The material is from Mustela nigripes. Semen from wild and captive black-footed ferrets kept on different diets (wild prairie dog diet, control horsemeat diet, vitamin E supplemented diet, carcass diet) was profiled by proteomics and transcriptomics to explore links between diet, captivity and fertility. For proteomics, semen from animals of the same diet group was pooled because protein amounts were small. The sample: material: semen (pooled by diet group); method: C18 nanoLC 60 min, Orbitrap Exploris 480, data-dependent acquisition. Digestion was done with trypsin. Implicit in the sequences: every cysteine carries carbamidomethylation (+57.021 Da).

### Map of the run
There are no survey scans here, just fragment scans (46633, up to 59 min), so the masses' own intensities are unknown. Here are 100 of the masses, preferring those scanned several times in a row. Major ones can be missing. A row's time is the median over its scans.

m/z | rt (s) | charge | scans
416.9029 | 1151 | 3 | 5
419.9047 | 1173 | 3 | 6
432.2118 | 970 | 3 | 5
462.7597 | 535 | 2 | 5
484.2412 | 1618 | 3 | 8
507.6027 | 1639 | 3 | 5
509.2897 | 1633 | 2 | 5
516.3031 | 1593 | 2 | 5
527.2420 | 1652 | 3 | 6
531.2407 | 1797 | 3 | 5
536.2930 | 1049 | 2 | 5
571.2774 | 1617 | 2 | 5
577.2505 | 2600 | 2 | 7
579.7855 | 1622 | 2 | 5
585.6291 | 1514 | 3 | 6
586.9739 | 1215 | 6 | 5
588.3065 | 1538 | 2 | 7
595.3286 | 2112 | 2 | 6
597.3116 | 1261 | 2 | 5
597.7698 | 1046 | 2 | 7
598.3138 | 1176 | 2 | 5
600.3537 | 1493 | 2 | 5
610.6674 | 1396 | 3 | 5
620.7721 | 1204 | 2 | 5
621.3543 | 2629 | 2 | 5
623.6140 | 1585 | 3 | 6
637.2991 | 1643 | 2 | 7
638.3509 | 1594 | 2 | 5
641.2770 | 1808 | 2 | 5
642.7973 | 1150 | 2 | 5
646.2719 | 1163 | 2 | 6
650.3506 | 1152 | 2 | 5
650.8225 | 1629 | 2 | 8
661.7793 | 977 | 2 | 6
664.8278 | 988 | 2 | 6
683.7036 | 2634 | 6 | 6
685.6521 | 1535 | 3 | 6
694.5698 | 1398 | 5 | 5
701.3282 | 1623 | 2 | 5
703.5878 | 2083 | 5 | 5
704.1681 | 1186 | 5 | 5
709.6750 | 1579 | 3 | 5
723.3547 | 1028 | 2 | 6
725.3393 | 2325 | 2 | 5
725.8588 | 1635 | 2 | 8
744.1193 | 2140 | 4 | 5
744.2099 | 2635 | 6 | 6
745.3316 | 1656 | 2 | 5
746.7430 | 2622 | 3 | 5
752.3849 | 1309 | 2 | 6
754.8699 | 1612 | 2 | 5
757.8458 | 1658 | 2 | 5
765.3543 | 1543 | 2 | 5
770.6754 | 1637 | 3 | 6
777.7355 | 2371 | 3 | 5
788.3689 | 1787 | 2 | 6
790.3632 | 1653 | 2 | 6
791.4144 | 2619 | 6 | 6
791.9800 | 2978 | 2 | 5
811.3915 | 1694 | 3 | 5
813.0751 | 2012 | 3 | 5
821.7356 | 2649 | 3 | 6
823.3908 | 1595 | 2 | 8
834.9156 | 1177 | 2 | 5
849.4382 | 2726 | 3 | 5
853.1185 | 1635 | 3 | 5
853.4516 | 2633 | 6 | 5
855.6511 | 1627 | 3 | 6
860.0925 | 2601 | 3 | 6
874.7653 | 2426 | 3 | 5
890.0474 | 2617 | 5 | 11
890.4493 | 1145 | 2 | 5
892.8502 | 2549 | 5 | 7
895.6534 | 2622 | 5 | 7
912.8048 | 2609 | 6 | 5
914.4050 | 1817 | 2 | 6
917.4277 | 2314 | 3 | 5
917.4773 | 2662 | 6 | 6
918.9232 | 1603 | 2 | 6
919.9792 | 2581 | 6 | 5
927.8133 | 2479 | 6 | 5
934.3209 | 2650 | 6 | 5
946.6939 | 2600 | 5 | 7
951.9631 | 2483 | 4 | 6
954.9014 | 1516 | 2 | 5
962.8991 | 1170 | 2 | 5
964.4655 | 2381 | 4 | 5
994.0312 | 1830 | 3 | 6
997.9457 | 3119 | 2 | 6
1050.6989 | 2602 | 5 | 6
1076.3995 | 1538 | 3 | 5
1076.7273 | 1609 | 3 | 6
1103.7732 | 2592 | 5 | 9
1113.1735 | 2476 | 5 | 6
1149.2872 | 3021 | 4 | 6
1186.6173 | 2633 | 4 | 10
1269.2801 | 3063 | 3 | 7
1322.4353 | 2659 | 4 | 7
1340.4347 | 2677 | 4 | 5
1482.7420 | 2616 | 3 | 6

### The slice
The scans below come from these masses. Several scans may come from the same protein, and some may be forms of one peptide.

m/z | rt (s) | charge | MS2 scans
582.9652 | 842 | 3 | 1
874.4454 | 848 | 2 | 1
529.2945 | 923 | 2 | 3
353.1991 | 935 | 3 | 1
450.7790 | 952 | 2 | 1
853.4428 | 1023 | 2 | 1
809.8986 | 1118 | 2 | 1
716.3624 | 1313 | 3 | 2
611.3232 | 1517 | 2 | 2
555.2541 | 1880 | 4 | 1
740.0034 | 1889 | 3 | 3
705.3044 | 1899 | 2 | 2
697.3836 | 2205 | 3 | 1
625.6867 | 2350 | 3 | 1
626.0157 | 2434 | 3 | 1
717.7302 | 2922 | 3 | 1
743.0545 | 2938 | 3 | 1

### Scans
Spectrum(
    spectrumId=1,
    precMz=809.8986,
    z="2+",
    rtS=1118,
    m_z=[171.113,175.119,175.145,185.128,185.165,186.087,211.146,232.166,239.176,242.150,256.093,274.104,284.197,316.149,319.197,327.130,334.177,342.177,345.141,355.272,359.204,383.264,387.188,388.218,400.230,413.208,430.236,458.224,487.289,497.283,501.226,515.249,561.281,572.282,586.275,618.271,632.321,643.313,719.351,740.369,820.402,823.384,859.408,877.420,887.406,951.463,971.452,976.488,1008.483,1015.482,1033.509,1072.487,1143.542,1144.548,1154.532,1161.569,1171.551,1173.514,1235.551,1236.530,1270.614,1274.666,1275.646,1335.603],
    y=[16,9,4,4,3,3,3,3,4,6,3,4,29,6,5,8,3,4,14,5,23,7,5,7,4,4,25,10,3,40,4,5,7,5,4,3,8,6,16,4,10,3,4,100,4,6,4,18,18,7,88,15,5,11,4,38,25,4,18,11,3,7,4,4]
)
Fragment assignments: 175.119 (y1), 359.204 (y3), 430.236 (y4), 561.281 (y5), 632.321 (y6), 719.351 (y7), 820.402 (y8), 877.420 (y9), 976.488 (y10), 1033.509 (y11), 1161.569 (y12), 1274.666 (y13), 345.141 (b4), 458.224 (b5), 643.313 (b7), 342.177 (y3-NH3), 859.408 (y9-H2O), 1144.548 (y12-NH3), 572.282 (y12-H2O++), 327.130 (b4-H2O), 1171.551 (b13-H2O), 186.087 (internal QG), 242.150 (internal LQ), 256.093 (internal ASD-H2O), 274.104 (internal ASD), 316.149 (internal SDL), 387.188 (internal ASDL)
Top hit: AASDLQGVGTSAMAPSR
Probability correct: 99%
From: Triosephosphate isomerase (M3YZA9, Mustela putorius)

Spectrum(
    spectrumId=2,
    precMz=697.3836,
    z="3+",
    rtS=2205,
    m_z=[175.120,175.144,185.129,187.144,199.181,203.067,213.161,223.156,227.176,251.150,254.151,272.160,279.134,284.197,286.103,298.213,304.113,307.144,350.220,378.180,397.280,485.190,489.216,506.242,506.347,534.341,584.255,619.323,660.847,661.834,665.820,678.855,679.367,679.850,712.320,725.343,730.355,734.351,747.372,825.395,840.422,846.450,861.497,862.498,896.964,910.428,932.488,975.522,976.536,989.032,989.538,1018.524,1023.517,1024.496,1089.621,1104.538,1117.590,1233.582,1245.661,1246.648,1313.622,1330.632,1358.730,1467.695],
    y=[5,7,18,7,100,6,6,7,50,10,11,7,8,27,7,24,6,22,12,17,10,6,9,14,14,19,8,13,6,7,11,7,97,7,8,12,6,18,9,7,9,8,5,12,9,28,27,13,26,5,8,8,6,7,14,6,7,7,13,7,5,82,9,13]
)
Fragment assignments: 307.144 (y2), 378.180 (y3), 506.242 (y4), 619.323 (y5), 846.450 (y7), 1104.538 (y9), 1233.582 (y10), 1330.632 (y11), 665.820 (y11++), 1467.695 (y12), 734.351 (y12++), 840.422 (y14++), 896.964 (y15++), 932.488 (y16++), 989.032 (y17++), 227.176 (b2), 298.213 (b3), 489.216 (y4-NH3), 730.355 (y6-NH3), 725.343 (y12-H2O++), 199.181 (a2), 185.129 (internal LA), 213.161 (internal LV), 223.156 (internal IH-CO), 251.150 (internal IH), 284.197 (internal ALV), 350.220 (internal VIH), 397.280 (internal LALV), 485.190 (internal PEEE), 584.255 (internal PEEEV), 712.320 (internal PEEEVQ), 989.538 (y17++ 13C)
Top hit: LLALVIHPEEEVQIQACK
Probability correct: 99%
From: Armadillo repeat-containing protein 12 isoform X2 (ARMC12, A0A8U0N7G4, Mustela putorius)

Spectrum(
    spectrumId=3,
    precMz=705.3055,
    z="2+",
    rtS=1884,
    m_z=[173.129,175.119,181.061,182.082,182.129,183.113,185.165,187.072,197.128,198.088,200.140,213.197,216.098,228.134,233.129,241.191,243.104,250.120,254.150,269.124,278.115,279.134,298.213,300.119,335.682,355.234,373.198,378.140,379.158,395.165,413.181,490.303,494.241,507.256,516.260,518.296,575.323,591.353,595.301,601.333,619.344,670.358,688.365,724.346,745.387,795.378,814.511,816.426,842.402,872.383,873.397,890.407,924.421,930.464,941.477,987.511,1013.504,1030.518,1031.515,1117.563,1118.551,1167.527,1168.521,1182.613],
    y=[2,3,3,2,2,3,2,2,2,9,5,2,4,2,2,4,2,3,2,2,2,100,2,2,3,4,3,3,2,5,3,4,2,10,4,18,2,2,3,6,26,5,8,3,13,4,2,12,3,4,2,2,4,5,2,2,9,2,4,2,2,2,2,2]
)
Fragment assignments: 175.119 (y1), 595.301 (y4), 724.346 (y5), 795.378 (y6), 924.421 (y7), 300.119 (b3)
Top hit: (+42.01)-AEGGEEAEFCLR
Probability correct: 90%
From: Triosephosphate isomerase (M3YZA9, Mustela putorius)

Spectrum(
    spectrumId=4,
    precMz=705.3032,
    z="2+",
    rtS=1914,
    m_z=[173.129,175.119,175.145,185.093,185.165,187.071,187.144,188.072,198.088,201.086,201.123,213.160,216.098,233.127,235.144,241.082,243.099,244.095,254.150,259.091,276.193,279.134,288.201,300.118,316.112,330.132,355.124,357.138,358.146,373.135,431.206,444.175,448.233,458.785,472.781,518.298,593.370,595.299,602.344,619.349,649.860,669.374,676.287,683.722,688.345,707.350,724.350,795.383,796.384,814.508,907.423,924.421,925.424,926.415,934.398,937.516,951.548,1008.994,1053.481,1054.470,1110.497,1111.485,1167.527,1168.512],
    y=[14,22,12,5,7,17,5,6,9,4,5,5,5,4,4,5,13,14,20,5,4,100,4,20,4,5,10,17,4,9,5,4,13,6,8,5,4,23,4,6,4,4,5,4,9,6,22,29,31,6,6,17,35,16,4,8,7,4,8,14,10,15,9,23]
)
The same precursor as scan 3 and at about the same time. Recurring here: scan 3's b3, y1, y4, y5, y6 and y7.
Fragment assignments: 175.119 (y1), 288.201 (y2), 448.233 (y3), 595.299 (y4), 724.350 (y5), 795.383 (y6), 924.421 (y7), 1053.481 (y8), 1110.497 (y9), 1167.527 (y10), 243.099 (b2), 300.118 (b3), 357.138 (b4), 431.206 (y3-NH3), 244.095 (internal EGG), 316.112 (internal GEE), 330.132 (internal EEA), 373.135 (internal EGGE)
Top hit: (+42.01)-AEGGEEAEFCLR
Probability correct: 99%
From: Triosephosphate isomerase (M3YZA9, Mustela putorius)

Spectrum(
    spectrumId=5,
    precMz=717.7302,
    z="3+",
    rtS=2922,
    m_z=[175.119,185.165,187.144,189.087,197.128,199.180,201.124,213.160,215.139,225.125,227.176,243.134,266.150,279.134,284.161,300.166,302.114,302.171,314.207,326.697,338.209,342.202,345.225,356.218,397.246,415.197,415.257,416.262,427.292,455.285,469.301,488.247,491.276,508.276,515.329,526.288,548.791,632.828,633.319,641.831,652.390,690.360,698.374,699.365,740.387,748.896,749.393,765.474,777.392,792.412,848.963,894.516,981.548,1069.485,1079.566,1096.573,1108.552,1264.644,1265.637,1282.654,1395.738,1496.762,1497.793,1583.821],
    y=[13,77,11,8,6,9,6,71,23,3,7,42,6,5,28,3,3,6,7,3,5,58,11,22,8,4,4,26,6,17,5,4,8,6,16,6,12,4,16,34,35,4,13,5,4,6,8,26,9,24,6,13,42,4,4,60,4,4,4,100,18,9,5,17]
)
Fragment assignments: 175.119 (y1), 345.225 (y3), 416.262 (y4), 515.329 (y5), 652.390 (y6), 326.697 (y6++), 765.474 (y7), 894.516 (y8), 981.548 (y9), 491.276 (y9++), 1096.573 (y10), 548.791 (y10++), 1282.654 (y11), 641.831 (y11++), 1395.738 (y12), 698.374 (y12++), 748.896 (y13++), 1583.821 (y14), 792.412 (y14++), 848.963 (y15++), 213.160 (b2), 342.202 (b3), 455.285 (b4), 1264.644 (y11-H2O), 1265.637 (y11-NH3), 632.828 (y11-H2O++), 633.319 (y11-NH3++), 740.387 (y13-NH3++), 185.165 (a2), 314.207 (a3), 427.292 (a4), 187.144 (internal TI-CO), 189.087 (internal ST), 197.128 (internal TI-H2O), 199.180 (internal LI-CO), 201.124 (internal IS), 215.139 (internal TI), 225.125 (internal LE-H2O), 227.176 (internal LI), 243.134 (internal LE), 284.161 (internal IST-H2O), 302.114 (internal WD), 302.171 (internal IST), 338.209 (internal LEL-H2O), 356.218 (internal LEL), 415.197 (internal IWD), 415.257 (internal LIST), 469.301 (internal LELI), 488.247 (internal STIW), 749.393 (y13++ 13C)
Top hit: VLELISTIWDSELHVAGLR
Probability correct: 99%
From: Armadillo repeat-containing protein 12 isoform X2 (ARMC12, A0A8U0N7G4, Mustela putorius)

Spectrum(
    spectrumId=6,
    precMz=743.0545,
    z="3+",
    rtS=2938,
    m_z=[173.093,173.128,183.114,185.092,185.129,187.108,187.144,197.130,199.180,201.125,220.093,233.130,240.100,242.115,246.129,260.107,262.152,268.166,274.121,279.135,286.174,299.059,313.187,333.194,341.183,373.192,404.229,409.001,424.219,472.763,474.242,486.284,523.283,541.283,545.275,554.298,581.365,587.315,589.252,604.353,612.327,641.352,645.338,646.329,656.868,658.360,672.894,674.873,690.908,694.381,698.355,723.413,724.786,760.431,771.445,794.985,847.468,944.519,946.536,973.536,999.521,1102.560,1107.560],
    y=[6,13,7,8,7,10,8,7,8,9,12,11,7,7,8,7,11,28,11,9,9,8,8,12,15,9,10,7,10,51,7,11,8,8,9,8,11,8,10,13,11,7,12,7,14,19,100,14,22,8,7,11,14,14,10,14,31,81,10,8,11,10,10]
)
Fragment assignments: 333.194 (y2), 404.229 (y3), 604.353 (y5), 760.431 (y7), 847.468 (y8), 944.519 (y9), 472.763 (y9++), 554.298 (y10++), 173.093 (b2), 286.174 (b3), 545.275 (b5), 658.360 (b6), 771.445 (b7), 587.315 (y5-NH3), 268.166 (b3-H2O), 1102.560 (b10-H2O), 242.115 (internal PSG), 341.183 (internal PSGV), 373.192 (internal LVC), 474.242 (internal TLVC)
Top hit: ATLVCLISDFYPSGVTVAWK
Probability correct: 99%
From: Ig-like domain-containing protein (M3YFS4, Mustela putorius)

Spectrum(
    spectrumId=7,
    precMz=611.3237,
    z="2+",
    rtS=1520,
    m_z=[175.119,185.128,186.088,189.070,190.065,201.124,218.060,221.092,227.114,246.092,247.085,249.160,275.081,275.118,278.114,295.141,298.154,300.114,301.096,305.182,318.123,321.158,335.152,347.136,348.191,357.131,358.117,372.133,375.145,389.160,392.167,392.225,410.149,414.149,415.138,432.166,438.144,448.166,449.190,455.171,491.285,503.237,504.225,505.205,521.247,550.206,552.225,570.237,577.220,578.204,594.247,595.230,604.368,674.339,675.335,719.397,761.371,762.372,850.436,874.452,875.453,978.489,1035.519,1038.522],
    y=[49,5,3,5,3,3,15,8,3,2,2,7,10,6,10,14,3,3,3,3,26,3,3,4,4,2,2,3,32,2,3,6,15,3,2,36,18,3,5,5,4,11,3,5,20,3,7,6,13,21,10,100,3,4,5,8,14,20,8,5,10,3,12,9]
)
Fragment assignments: 175.119 (y1), 674.339 (y5), 761.371 (y6), 874.452 (y7), 185.128 (b2), 348.191 (b3)
Top hit: ALYISGQWQR
Probability correct: 90%
From: Triosephosphate isomerase (M3YZA9, Mustela putorius)
Probably mixed in: GMGGAMDLVSSAK/2 at m/z 612.29, with 189.070 (b2), 246.092 (b3), 305.182 (y3), 491.285 (y5), 604.368 (y6), 719.397 (y7), 850.436 (y8), 978.489 (y10), 1035.519 (y11)

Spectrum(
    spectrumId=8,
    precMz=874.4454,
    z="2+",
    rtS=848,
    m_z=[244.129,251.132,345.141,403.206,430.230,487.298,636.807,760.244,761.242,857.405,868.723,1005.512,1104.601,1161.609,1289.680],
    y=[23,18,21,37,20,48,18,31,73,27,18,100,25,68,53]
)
Fragment assignments: 487.298 (y4), 1005.512 (y10), 1104.601 (y11), 1161.609 (y12), 1289.680 (y13), 345.141 (b4)
Top hit: AASDLQGVGTSAMAPSRK isolated at M+1
Probability correct: 90%
From: Triosephosphate isomerase (M3YZA9, Mustela putorius)

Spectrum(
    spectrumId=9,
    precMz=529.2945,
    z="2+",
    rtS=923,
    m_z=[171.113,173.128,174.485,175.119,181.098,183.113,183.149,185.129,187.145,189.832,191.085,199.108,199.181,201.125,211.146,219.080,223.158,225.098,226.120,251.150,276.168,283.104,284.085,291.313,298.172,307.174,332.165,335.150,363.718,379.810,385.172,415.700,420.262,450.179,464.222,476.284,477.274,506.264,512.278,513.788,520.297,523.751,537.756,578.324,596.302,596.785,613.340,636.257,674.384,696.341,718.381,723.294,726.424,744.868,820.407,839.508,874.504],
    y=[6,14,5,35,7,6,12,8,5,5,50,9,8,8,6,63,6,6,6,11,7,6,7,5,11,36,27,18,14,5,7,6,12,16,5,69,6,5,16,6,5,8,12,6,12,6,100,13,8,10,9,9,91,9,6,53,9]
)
Fragment assignments: 175.119 (y1), 276.168 (y2), 476.284 (y4), 613.340 (y5), 307.174 (y5++), 726.424 (y6), 363.718 (y6++), 839.508 (y7), 420.262 (y7++), 219.080 (b2), 332.165 (b3), 298.172 (y5-H2O++), 191.085 (a2), 520.297 (prec-H2O++), 173.128 (internal SI-CO), 183.113 (internal SI-H2O), 201.125 (internal SI), 223.158 (internal LH-CO), 225.098 (internal HS), 251.150 (internal LH)
Top hit: SMILHSITR
Probability correct: 99%
From: Armadillo repeat-containing protein 12 isoform X2 (ARMC12, A0A8U0N7G4, Mustela putorius)

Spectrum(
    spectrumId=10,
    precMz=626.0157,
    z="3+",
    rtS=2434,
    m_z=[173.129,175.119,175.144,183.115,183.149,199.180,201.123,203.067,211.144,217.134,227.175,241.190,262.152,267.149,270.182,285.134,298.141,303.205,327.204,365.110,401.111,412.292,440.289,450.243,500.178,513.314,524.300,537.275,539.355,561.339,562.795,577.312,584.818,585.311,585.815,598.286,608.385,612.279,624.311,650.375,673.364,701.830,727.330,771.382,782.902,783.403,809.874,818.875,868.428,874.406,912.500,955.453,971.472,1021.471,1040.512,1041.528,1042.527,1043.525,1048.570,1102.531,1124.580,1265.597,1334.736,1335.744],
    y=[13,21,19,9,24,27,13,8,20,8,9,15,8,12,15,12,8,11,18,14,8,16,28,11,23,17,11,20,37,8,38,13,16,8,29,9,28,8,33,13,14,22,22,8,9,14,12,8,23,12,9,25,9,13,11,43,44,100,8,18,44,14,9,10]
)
Fragment assignments: 175.119 (y1), 513.314 (y4), 650.375 (y5), 912.500 (y7), 1124.580 (y9), 562.795 (y9++), 1334.736 (y11), 227.175 (b2), 524.300 (b5-H2O), 673.364 (b12-H2O++), 199.180 (a2), 1335.744 (y11 13C)
Top hit: LLN(+0.98)SLPLPDYVHPQLR
Probability correct: 75%
From: Armadillo repeat-containing protein 12 isoform X2 (ARMC12, A0A8U0N7G4, Mustela putorius), if the peptide is right

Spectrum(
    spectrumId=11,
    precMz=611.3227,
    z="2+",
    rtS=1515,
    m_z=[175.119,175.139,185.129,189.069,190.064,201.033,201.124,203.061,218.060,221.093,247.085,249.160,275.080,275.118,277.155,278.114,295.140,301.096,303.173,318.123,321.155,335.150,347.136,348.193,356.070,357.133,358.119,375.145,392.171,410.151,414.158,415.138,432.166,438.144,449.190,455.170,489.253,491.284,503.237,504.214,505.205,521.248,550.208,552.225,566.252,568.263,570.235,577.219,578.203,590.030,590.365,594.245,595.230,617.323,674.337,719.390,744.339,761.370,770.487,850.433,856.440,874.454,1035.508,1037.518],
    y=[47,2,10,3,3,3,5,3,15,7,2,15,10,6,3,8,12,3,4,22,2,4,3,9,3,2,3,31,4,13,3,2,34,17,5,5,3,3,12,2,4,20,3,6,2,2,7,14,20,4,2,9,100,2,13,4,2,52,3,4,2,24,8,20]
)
Same precursor as scan 7 and at about the same time. The peaks in common include scan 7's b2, b3, y1, y5, y6 and y7.
Fragment assignments: 175.119 (y1), 303.173 (y2), 489.253 (y3), 617.323 (y4), 674.337 (y5), 761.370 (y6), 874.454 (y7), 1037.518 (y8), 185.129 (b2), 348.193 (b3), 744.339 (y6-NH3), 856.440 (y7-H2O)
Top hit: ALYISGQWQR
Probability correct: 99%
From: Triosephosphate isomerase (M3YZA9, Mustela putorius)

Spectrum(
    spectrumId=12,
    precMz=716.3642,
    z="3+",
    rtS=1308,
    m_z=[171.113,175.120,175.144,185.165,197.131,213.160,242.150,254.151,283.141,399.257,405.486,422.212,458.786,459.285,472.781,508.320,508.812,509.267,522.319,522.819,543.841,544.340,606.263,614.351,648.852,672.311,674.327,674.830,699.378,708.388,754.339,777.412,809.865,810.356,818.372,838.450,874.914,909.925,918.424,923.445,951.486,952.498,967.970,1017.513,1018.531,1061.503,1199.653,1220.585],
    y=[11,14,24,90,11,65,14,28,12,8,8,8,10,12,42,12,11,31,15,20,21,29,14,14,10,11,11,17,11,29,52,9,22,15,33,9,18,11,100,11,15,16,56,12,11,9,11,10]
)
Fragment assignments: 175.120 (y1), 606.263 (y5), 1017.513 (y9), 509.267 (y9++), 674.327 (y12++), 754.339 (y13++), 818.372 (y14++), 874.914 (y15++), 918.424 (y16++), 967.970 (y17++), 213.160 (b2), 399.257 (b4), 422.212 (y7-H2O++), 809.865 (y14-NH3++), 909.925 (y16-NH3++), 185.165 (a2), 242.150 (internal LQ), 674.830 (y12++ 13C)
Top hit: VIVSLQCSQDVGVRPSSCR
Probability correct: 99%
From: Armadillo repeat-containing protein 12 isoform X2 (ARMC12, A0A8U0N7G4, Mustela putorius)

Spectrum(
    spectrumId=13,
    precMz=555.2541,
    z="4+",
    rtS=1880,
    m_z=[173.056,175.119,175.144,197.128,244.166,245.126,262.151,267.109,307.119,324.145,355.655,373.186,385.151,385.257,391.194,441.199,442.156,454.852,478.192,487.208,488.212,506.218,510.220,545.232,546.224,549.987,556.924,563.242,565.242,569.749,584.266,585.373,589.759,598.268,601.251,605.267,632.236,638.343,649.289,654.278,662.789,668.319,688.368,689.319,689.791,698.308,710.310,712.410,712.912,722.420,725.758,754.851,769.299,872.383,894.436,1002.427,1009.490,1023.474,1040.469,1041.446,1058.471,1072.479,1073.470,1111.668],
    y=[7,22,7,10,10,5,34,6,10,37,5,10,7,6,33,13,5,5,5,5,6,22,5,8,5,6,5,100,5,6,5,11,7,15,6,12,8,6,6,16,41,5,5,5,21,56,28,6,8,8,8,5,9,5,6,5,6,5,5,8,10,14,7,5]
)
Fragment assignments: 175.119 (y1), 262.151 (y2), 391.194 (y3), 506.218 (y4), 563.242 (y5), 710.310 (y6), 355.655 (y6++), 894.436 (y8), 1023.474 (y9), 324.145 (b2), 487.208 (b3), 601.251 (b4), 1058.471 (b8), 598.268 (b9++), 662.789 (b10++), 698.308 (b11++), 754.851 (b12++), 245.126 (y2-NH3), 373.186 (y3-H2O), 488.212 (y4-H2O), 545.232 (y5-H2O), 1041.446 (b8-NH3), 589.759 (b9-NH3++), 654.278 (b10-NH3++), 689.791 (b11-NH3++), 173.056 (internal GD), 267.109 (internal HE)
Top hit: WHYNEQSLHEALFGDESR
Probability correct: 99%
From: Armadillo repeat-containing protein 12 isoform X2 (ARMC12, A0A8U0N7G4, Mustela putorius)

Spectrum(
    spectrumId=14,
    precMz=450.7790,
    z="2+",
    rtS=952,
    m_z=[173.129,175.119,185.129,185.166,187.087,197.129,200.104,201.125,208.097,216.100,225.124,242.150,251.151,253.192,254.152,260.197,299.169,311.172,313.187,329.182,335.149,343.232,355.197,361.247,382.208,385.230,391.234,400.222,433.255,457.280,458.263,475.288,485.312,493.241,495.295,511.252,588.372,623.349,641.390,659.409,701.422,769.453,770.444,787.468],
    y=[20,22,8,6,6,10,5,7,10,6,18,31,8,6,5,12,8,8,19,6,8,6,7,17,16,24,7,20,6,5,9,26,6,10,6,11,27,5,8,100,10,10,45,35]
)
Fragment assignments: 260.197 (y2), 361.247 (y3), 475.288 (y4), 588.372 (y5), 659.409 (y6), 787.468 (y7), 242.150 (b2), 313.187 (b3), 343.232 (y3-H2O), 457.280 (y4-H2O), 458.263 (y4-NH3), 769.453 (y7-H2O), 770.444 (y7-NH3), 385.230 (y7-H2O++), 225.124 (b2-NH3), 623.349 (b6-H2O), 185.129 (internal AL), 200.104 (internal QA), 216.100 (internal NT), 299.169 (internal ALN), 311.172 (internal LNT-H2O), 329.182 (internal LNT), 400.222 (internal ALNT)
Top hit: IQALNTLK
Probability correct: 99%
From: Armadillo repeat-containing protein 12 isoform X2 (ARMC12, A0A8U0N7G4, Mustela putorius)

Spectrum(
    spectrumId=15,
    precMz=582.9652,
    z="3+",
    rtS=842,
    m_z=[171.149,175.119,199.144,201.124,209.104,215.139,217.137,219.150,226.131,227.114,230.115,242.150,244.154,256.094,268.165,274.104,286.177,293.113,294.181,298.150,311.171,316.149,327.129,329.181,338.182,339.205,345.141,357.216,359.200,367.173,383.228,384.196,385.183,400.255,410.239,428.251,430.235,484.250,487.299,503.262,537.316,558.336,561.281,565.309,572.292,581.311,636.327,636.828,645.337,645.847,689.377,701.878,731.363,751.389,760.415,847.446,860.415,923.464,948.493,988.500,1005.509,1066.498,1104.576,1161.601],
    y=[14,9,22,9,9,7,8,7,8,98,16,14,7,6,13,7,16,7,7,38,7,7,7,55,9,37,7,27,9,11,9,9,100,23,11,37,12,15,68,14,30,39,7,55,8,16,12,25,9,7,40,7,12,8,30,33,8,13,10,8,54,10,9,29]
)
Relative to scan 1, the neutral mass is about 128.09 Da heavier. Recurring here: scan 1's b4. Moved by the same mass: that scan's y3 to 487.299 (y4 here), y4 to 558.336 (y5 here), y5 to 689.377 (y6 here), y6 to 760.415 (y7 here), y7 to 847.446 (y8 here).
Fragment assignments: 487.299 (y4), 244.154 (y4++), 558.336 (y5), 689.377 (y6), 760.415 (y7), 847.446 (y8), 948.493 (y9), 1005.509 (y10), 503.262 (y10++), 1104.576 (y11), 1161.601 (y12), 581.311 (y12++), 645.337 (y13++), 701.878 (y14++), 230.115 (b3), 345.141 (b4), 636.327 (y13-H2O++), 636.828 (y13-NH3++), 327.129 (b4-H2O), 256.094 (internal ASD-H2O), 274.104 (internal ASD), 316.149 (internal SDL)
Top hit: AASDLQGVGTSAMAPSRK
Probability correct: 99%
From: Triosephosphate isomerase (M3YZA9, Mustela putorius)

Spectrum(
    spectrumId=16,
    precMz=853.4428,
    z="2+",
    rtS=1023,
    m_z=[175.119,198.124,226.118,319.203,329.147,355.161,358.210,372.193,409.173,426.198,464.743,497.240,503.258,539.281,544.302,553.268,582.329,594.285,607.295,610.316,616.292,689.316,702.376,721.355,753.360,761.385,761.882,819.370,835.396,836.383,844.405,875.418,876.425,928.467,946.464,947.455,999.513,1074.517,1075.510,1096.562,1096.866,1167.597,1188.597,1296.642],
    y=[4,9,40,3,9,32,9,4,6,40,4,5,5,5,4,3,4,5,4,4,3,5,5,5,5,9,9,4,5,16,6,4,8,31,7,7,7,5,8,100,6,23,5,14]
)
Fragment assignments: 358.210 (y4), 544.302 (y6), 702.376 (y8), 928.467 (y10), 464.743 (y10++), 999.513 (y11), 1096.562 (y12), 1167.597 (y13), 1296.642 (y14), 761.385 (y16++), 539.281 (b5), 610.316 (b6), 198.124 (internal PQ-CO), 226.118 (internal PQ), 329.147 (internal QEA), 355.161 (internal PQE), 426.198 (internal PQEA), 594.285 (internal PQEAPA), 761.882 (y16++ 13C)
Top hit: ALPQEAPAPEASSVGGPK
Probability correct: 99%
From: Armadillo repeat-containing protein 12 isoform X2 (ARMC12, A0A8U0N7G4, Mustela putorius)
Probably mixed in: QCQTLQASVADAEQR/2 at m/z 852.90, with 175.119 (y1), 503.258 (y4), 689.316 (y6), 875.418 (y8), 1074.517 (y10)

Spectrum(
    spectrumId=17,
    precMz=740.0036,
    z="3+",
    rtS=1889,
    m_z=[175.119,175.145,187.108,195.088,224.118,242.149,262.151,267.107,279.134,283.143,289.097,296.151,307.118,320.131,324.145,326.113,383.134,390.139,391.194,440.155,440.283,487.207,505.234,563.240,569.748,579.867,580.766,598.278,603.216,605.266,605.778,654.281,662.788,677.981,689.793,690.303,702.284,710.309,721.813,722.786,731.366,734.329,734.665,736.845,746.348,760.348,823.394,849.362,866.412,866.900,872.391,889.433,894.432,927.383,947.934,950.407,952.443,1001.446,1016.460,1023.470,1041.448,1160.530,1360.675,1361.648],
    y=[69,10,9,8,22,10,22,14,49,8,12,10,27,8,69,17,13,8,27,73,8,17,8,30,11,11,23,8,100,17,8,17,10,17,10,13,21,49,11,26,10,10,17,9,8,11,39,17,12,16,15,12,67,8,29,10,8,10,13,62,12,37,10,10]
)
The same neutral mass as scan 13, in a different charge state and at about the same time. Recurring here: scan 13's b10++, y1, y2, y3, y5, y6, y8 and y9.
Fragment assignments: 175.119 (y1), 262.151 (y2), 391.194 (y3), 563.240 (y5), 710.309 (y6), 823.394 (y7), 894.432 (y8), 1023.470 (y9), 1160.530 (y10), 580.766 (y10++), 947.934 (y16++), 1016.460 (y17++), 677.981 (y17+++), 324.145 (b2), 487.207 (b3), 662.788 (b10++), 927.383 (b7-H2O), 1041.448 (b8-NH3), 654.281 (b10-NH3++), 689.793 (b11-NH3++), 296.151 (a2), 734.329 (prec-NH3+++), 267.107 (internal HE), 734.665 (prec-NH3+++ 13C)
Top hit: WHYNEQSLHEALFGDESR
Probability correct: 99%
From: Armadillo repeat-containing protein 12 isoform X2 (ARMC12, A0A8U0N7G4, Mustela putorius)

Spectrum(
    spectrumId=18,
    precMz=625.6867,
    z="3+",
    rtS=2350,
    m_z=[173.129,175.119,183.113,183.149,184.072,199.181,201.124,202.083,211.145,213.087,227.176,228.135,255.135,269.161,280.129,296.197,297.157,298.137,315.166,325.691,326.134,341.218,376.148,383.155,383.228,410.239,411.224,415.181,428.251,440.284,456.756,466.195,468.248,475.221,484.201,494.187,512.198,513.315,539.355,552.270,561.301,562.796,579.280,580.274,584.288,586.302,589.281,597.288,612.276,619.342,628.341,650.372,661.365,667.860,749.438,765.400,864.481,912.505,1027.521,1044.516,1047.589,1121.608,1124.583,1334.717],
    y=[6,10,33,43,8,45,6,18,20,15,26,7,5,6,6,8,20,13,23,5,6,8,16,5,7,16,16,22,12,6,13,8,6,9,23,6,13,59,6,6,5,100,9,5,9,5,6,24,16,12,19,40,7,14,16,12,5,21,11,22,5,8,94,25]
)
Fragment assignments: 175.119 (y1), 513.315 (y4), 650.372 (y5), 325.691 (y5++), 749.438 (y6), 912.505 (y7), 456.756 (y7++), 1027.521 (y8), 1124.583 (y9), 562.796 (y9++), 619.342 (y10++), 1334.717 (y11), 667.860 (y11++), 227.176 (b2), 341.218 (b3), 428.251 (b4), 410.239 (b4-H2O), 411.224 (b4-NH3), 199.181 (a2), 173.129 (internal SL-CO), 183.113 (internal SL-H2O), 183.149 (internal LP-CO), 184.072 (internal NS-H2O), 201.124 (internal SL), 202.083 (internal NS), 211.145 (internal LP), 213.087 (internal PD), 228.135 (internal LN), 297.157 (internal LNS-H2O), 315.166 (internal LNS), 376.148 (internal PDY), 475.221 (internal PDYV), 612.276 (internal PDYVH)
Top hit: LLNSLPLPDYVHPQLR
Probability correct: 99%
From: Armadillo repeat-containing protein 12 isoform X2 (ARMC12, A0A8U0N7G4, Mustela putorius)

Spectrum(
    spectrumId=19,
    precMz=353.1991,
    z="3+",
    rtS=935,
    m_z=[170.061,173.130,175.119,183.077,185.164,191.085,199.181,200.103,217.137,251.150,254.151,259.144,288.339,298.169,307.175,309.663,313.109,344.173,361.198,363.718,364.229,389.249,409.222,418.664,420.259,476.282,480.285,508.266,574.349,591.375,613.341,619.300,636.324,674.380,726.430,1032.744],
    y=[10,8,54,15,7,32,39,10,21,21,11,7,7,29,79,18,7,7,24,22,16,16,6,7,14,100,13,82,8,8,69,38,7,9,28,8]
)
Same neutral mass as scan 9, at another charge and at about the same time. Shared peaks include scan 9's y1, y4, y5, y5++, y6, y6++ and y7++.
Fragment assignments: 175.119 (y1), 389.249 (y3), 476.282 (y4), 613.341 (y5), 307.175 (y5++), 726.430 (y6), 363.718 (y6++), 420.259 (y7++), 259.144 (y2-NH3), 298.169 (y5-H2O++), 191.085 (a2), 251.150 (internal LH)
Top hit: SMILHSITR
Probability correct: 99%
From: Armadillo repeat-containing protein 12 isoform X2 (ARMC12, A0A8U0N7G4, Mustela putorius)

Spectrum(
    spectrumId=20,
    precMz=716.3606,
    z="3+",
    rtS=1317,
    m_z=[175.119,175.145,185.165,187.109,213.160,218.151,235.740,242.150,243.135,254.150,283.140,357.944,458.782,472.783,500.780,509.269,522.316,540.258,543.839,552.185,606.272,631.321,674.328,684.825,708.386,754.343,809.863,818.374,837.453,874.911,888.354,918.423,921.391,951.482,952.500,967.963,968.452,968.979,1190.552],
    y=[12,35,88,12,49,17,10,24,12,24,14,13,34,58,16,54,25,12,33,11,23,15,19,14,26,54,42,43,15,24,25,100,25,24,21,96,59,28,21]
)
The same precursor as scan 12 and at about the same time. Recurring here: scan 12's y5, y9++, y12++, y13++, y14++, y15++, y16++ and y17++.
Fragment assignments: 175.119 (y1), 606.272 (y5), 509.269 (y9++), 674.328 (y12++), 754.343 (y13++), 818.374 (y14++), 874.911 (y15++), 918.423 (y16++), 967.963 (y17++), 213.160 (b2), 809.863 (y14-NH3++), 185.165 (a2), 187.109 (internal VS), 242.150 (internal LQ)
Top hit: VIVSLQCSQDVGVRPSSCR
Probability correct: 99%
From: Armadillo repeat-containing protein 12 isoform X2 (ARMC12, A0A8U0N7G4, Mustela putorius)

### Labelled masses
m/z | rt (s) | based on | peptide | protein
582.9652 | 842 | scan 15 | AASDLQGVGTSAMAPSRK | Triosephosphate isomerase (M3YZA9)
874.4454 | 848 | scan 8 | AASDLQGVGTSAMAPSRK isolated at M+1 | Triosephosphate isomerase (M3YZA9)
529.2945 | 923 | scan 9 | SMILHSITR | ARMC12
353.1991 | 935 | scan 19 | SMILHSITR | ARMC12
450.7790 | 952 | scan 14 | IQALNTLK | ARMC12
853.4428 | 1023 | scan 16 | ALPQEAPAPEASSVGGPK | ARMC12
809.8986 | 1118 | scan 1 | AASDLQGVGTSAMAPSR | Triosephosphate isomerase (M3YZA9)
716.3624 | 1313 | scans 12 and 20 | VIVSLQCSQDVGVRPSSCR | ARMC12
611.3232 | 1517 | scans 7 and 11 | ALYISGQWQR | Triosephosphate isomerase (M3YZA9)
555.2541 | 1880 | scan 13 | WHYNEQSLHEALFGDESR | ARMC12
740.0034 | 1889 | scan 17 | WHYNEQSLHEALFGDESR | ARMC12
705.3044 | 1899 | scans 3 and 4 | (+42.01)-AEGGEEAEFCLR | Triosephosphate isomerase (M3YZA9)
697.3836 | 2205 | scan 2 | LLALVIHPEEEVQIQACK | ARMC12
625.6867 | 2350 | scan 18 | LLNSLPLPDYVHPQLR | ARMC12
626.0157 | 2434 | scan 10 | LLN(+0.98)SLPLPDYVHPQLR (uncertain) | ARMC12, if the peptide is right
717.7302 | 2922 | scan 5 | VLELISTIWDSELHVAGLR | ARMC12
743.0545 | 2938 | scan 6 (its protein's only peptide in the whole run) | ATLVCLISDFYPSGVTVAWK | Ig-like domain-containing protein (M3YFS4) (rests on one peptide)

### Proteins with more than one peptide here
- Scans 1, 3, 4, 7, 8, 11 and 15: 4 peptides of Triosephosphate isomerase (M3YZA9, Mustela putorius). These scans cover residues 15-36 and 39-56 of its 299 residues.
- Scans 2, 5, 9, 12, 13, 14, 16, 17, 18, 19 and 20: 8 peptides of Armadillo repeat-containing protein 12 isoform X2 (ARMC12, A0A8U0N7G4, Mustela putorius). These scans cover residues 181-198, 231-239, 346-353, 372-406, 490-507 and 512-548 of its 560 residues. Scan 10 may belong here too.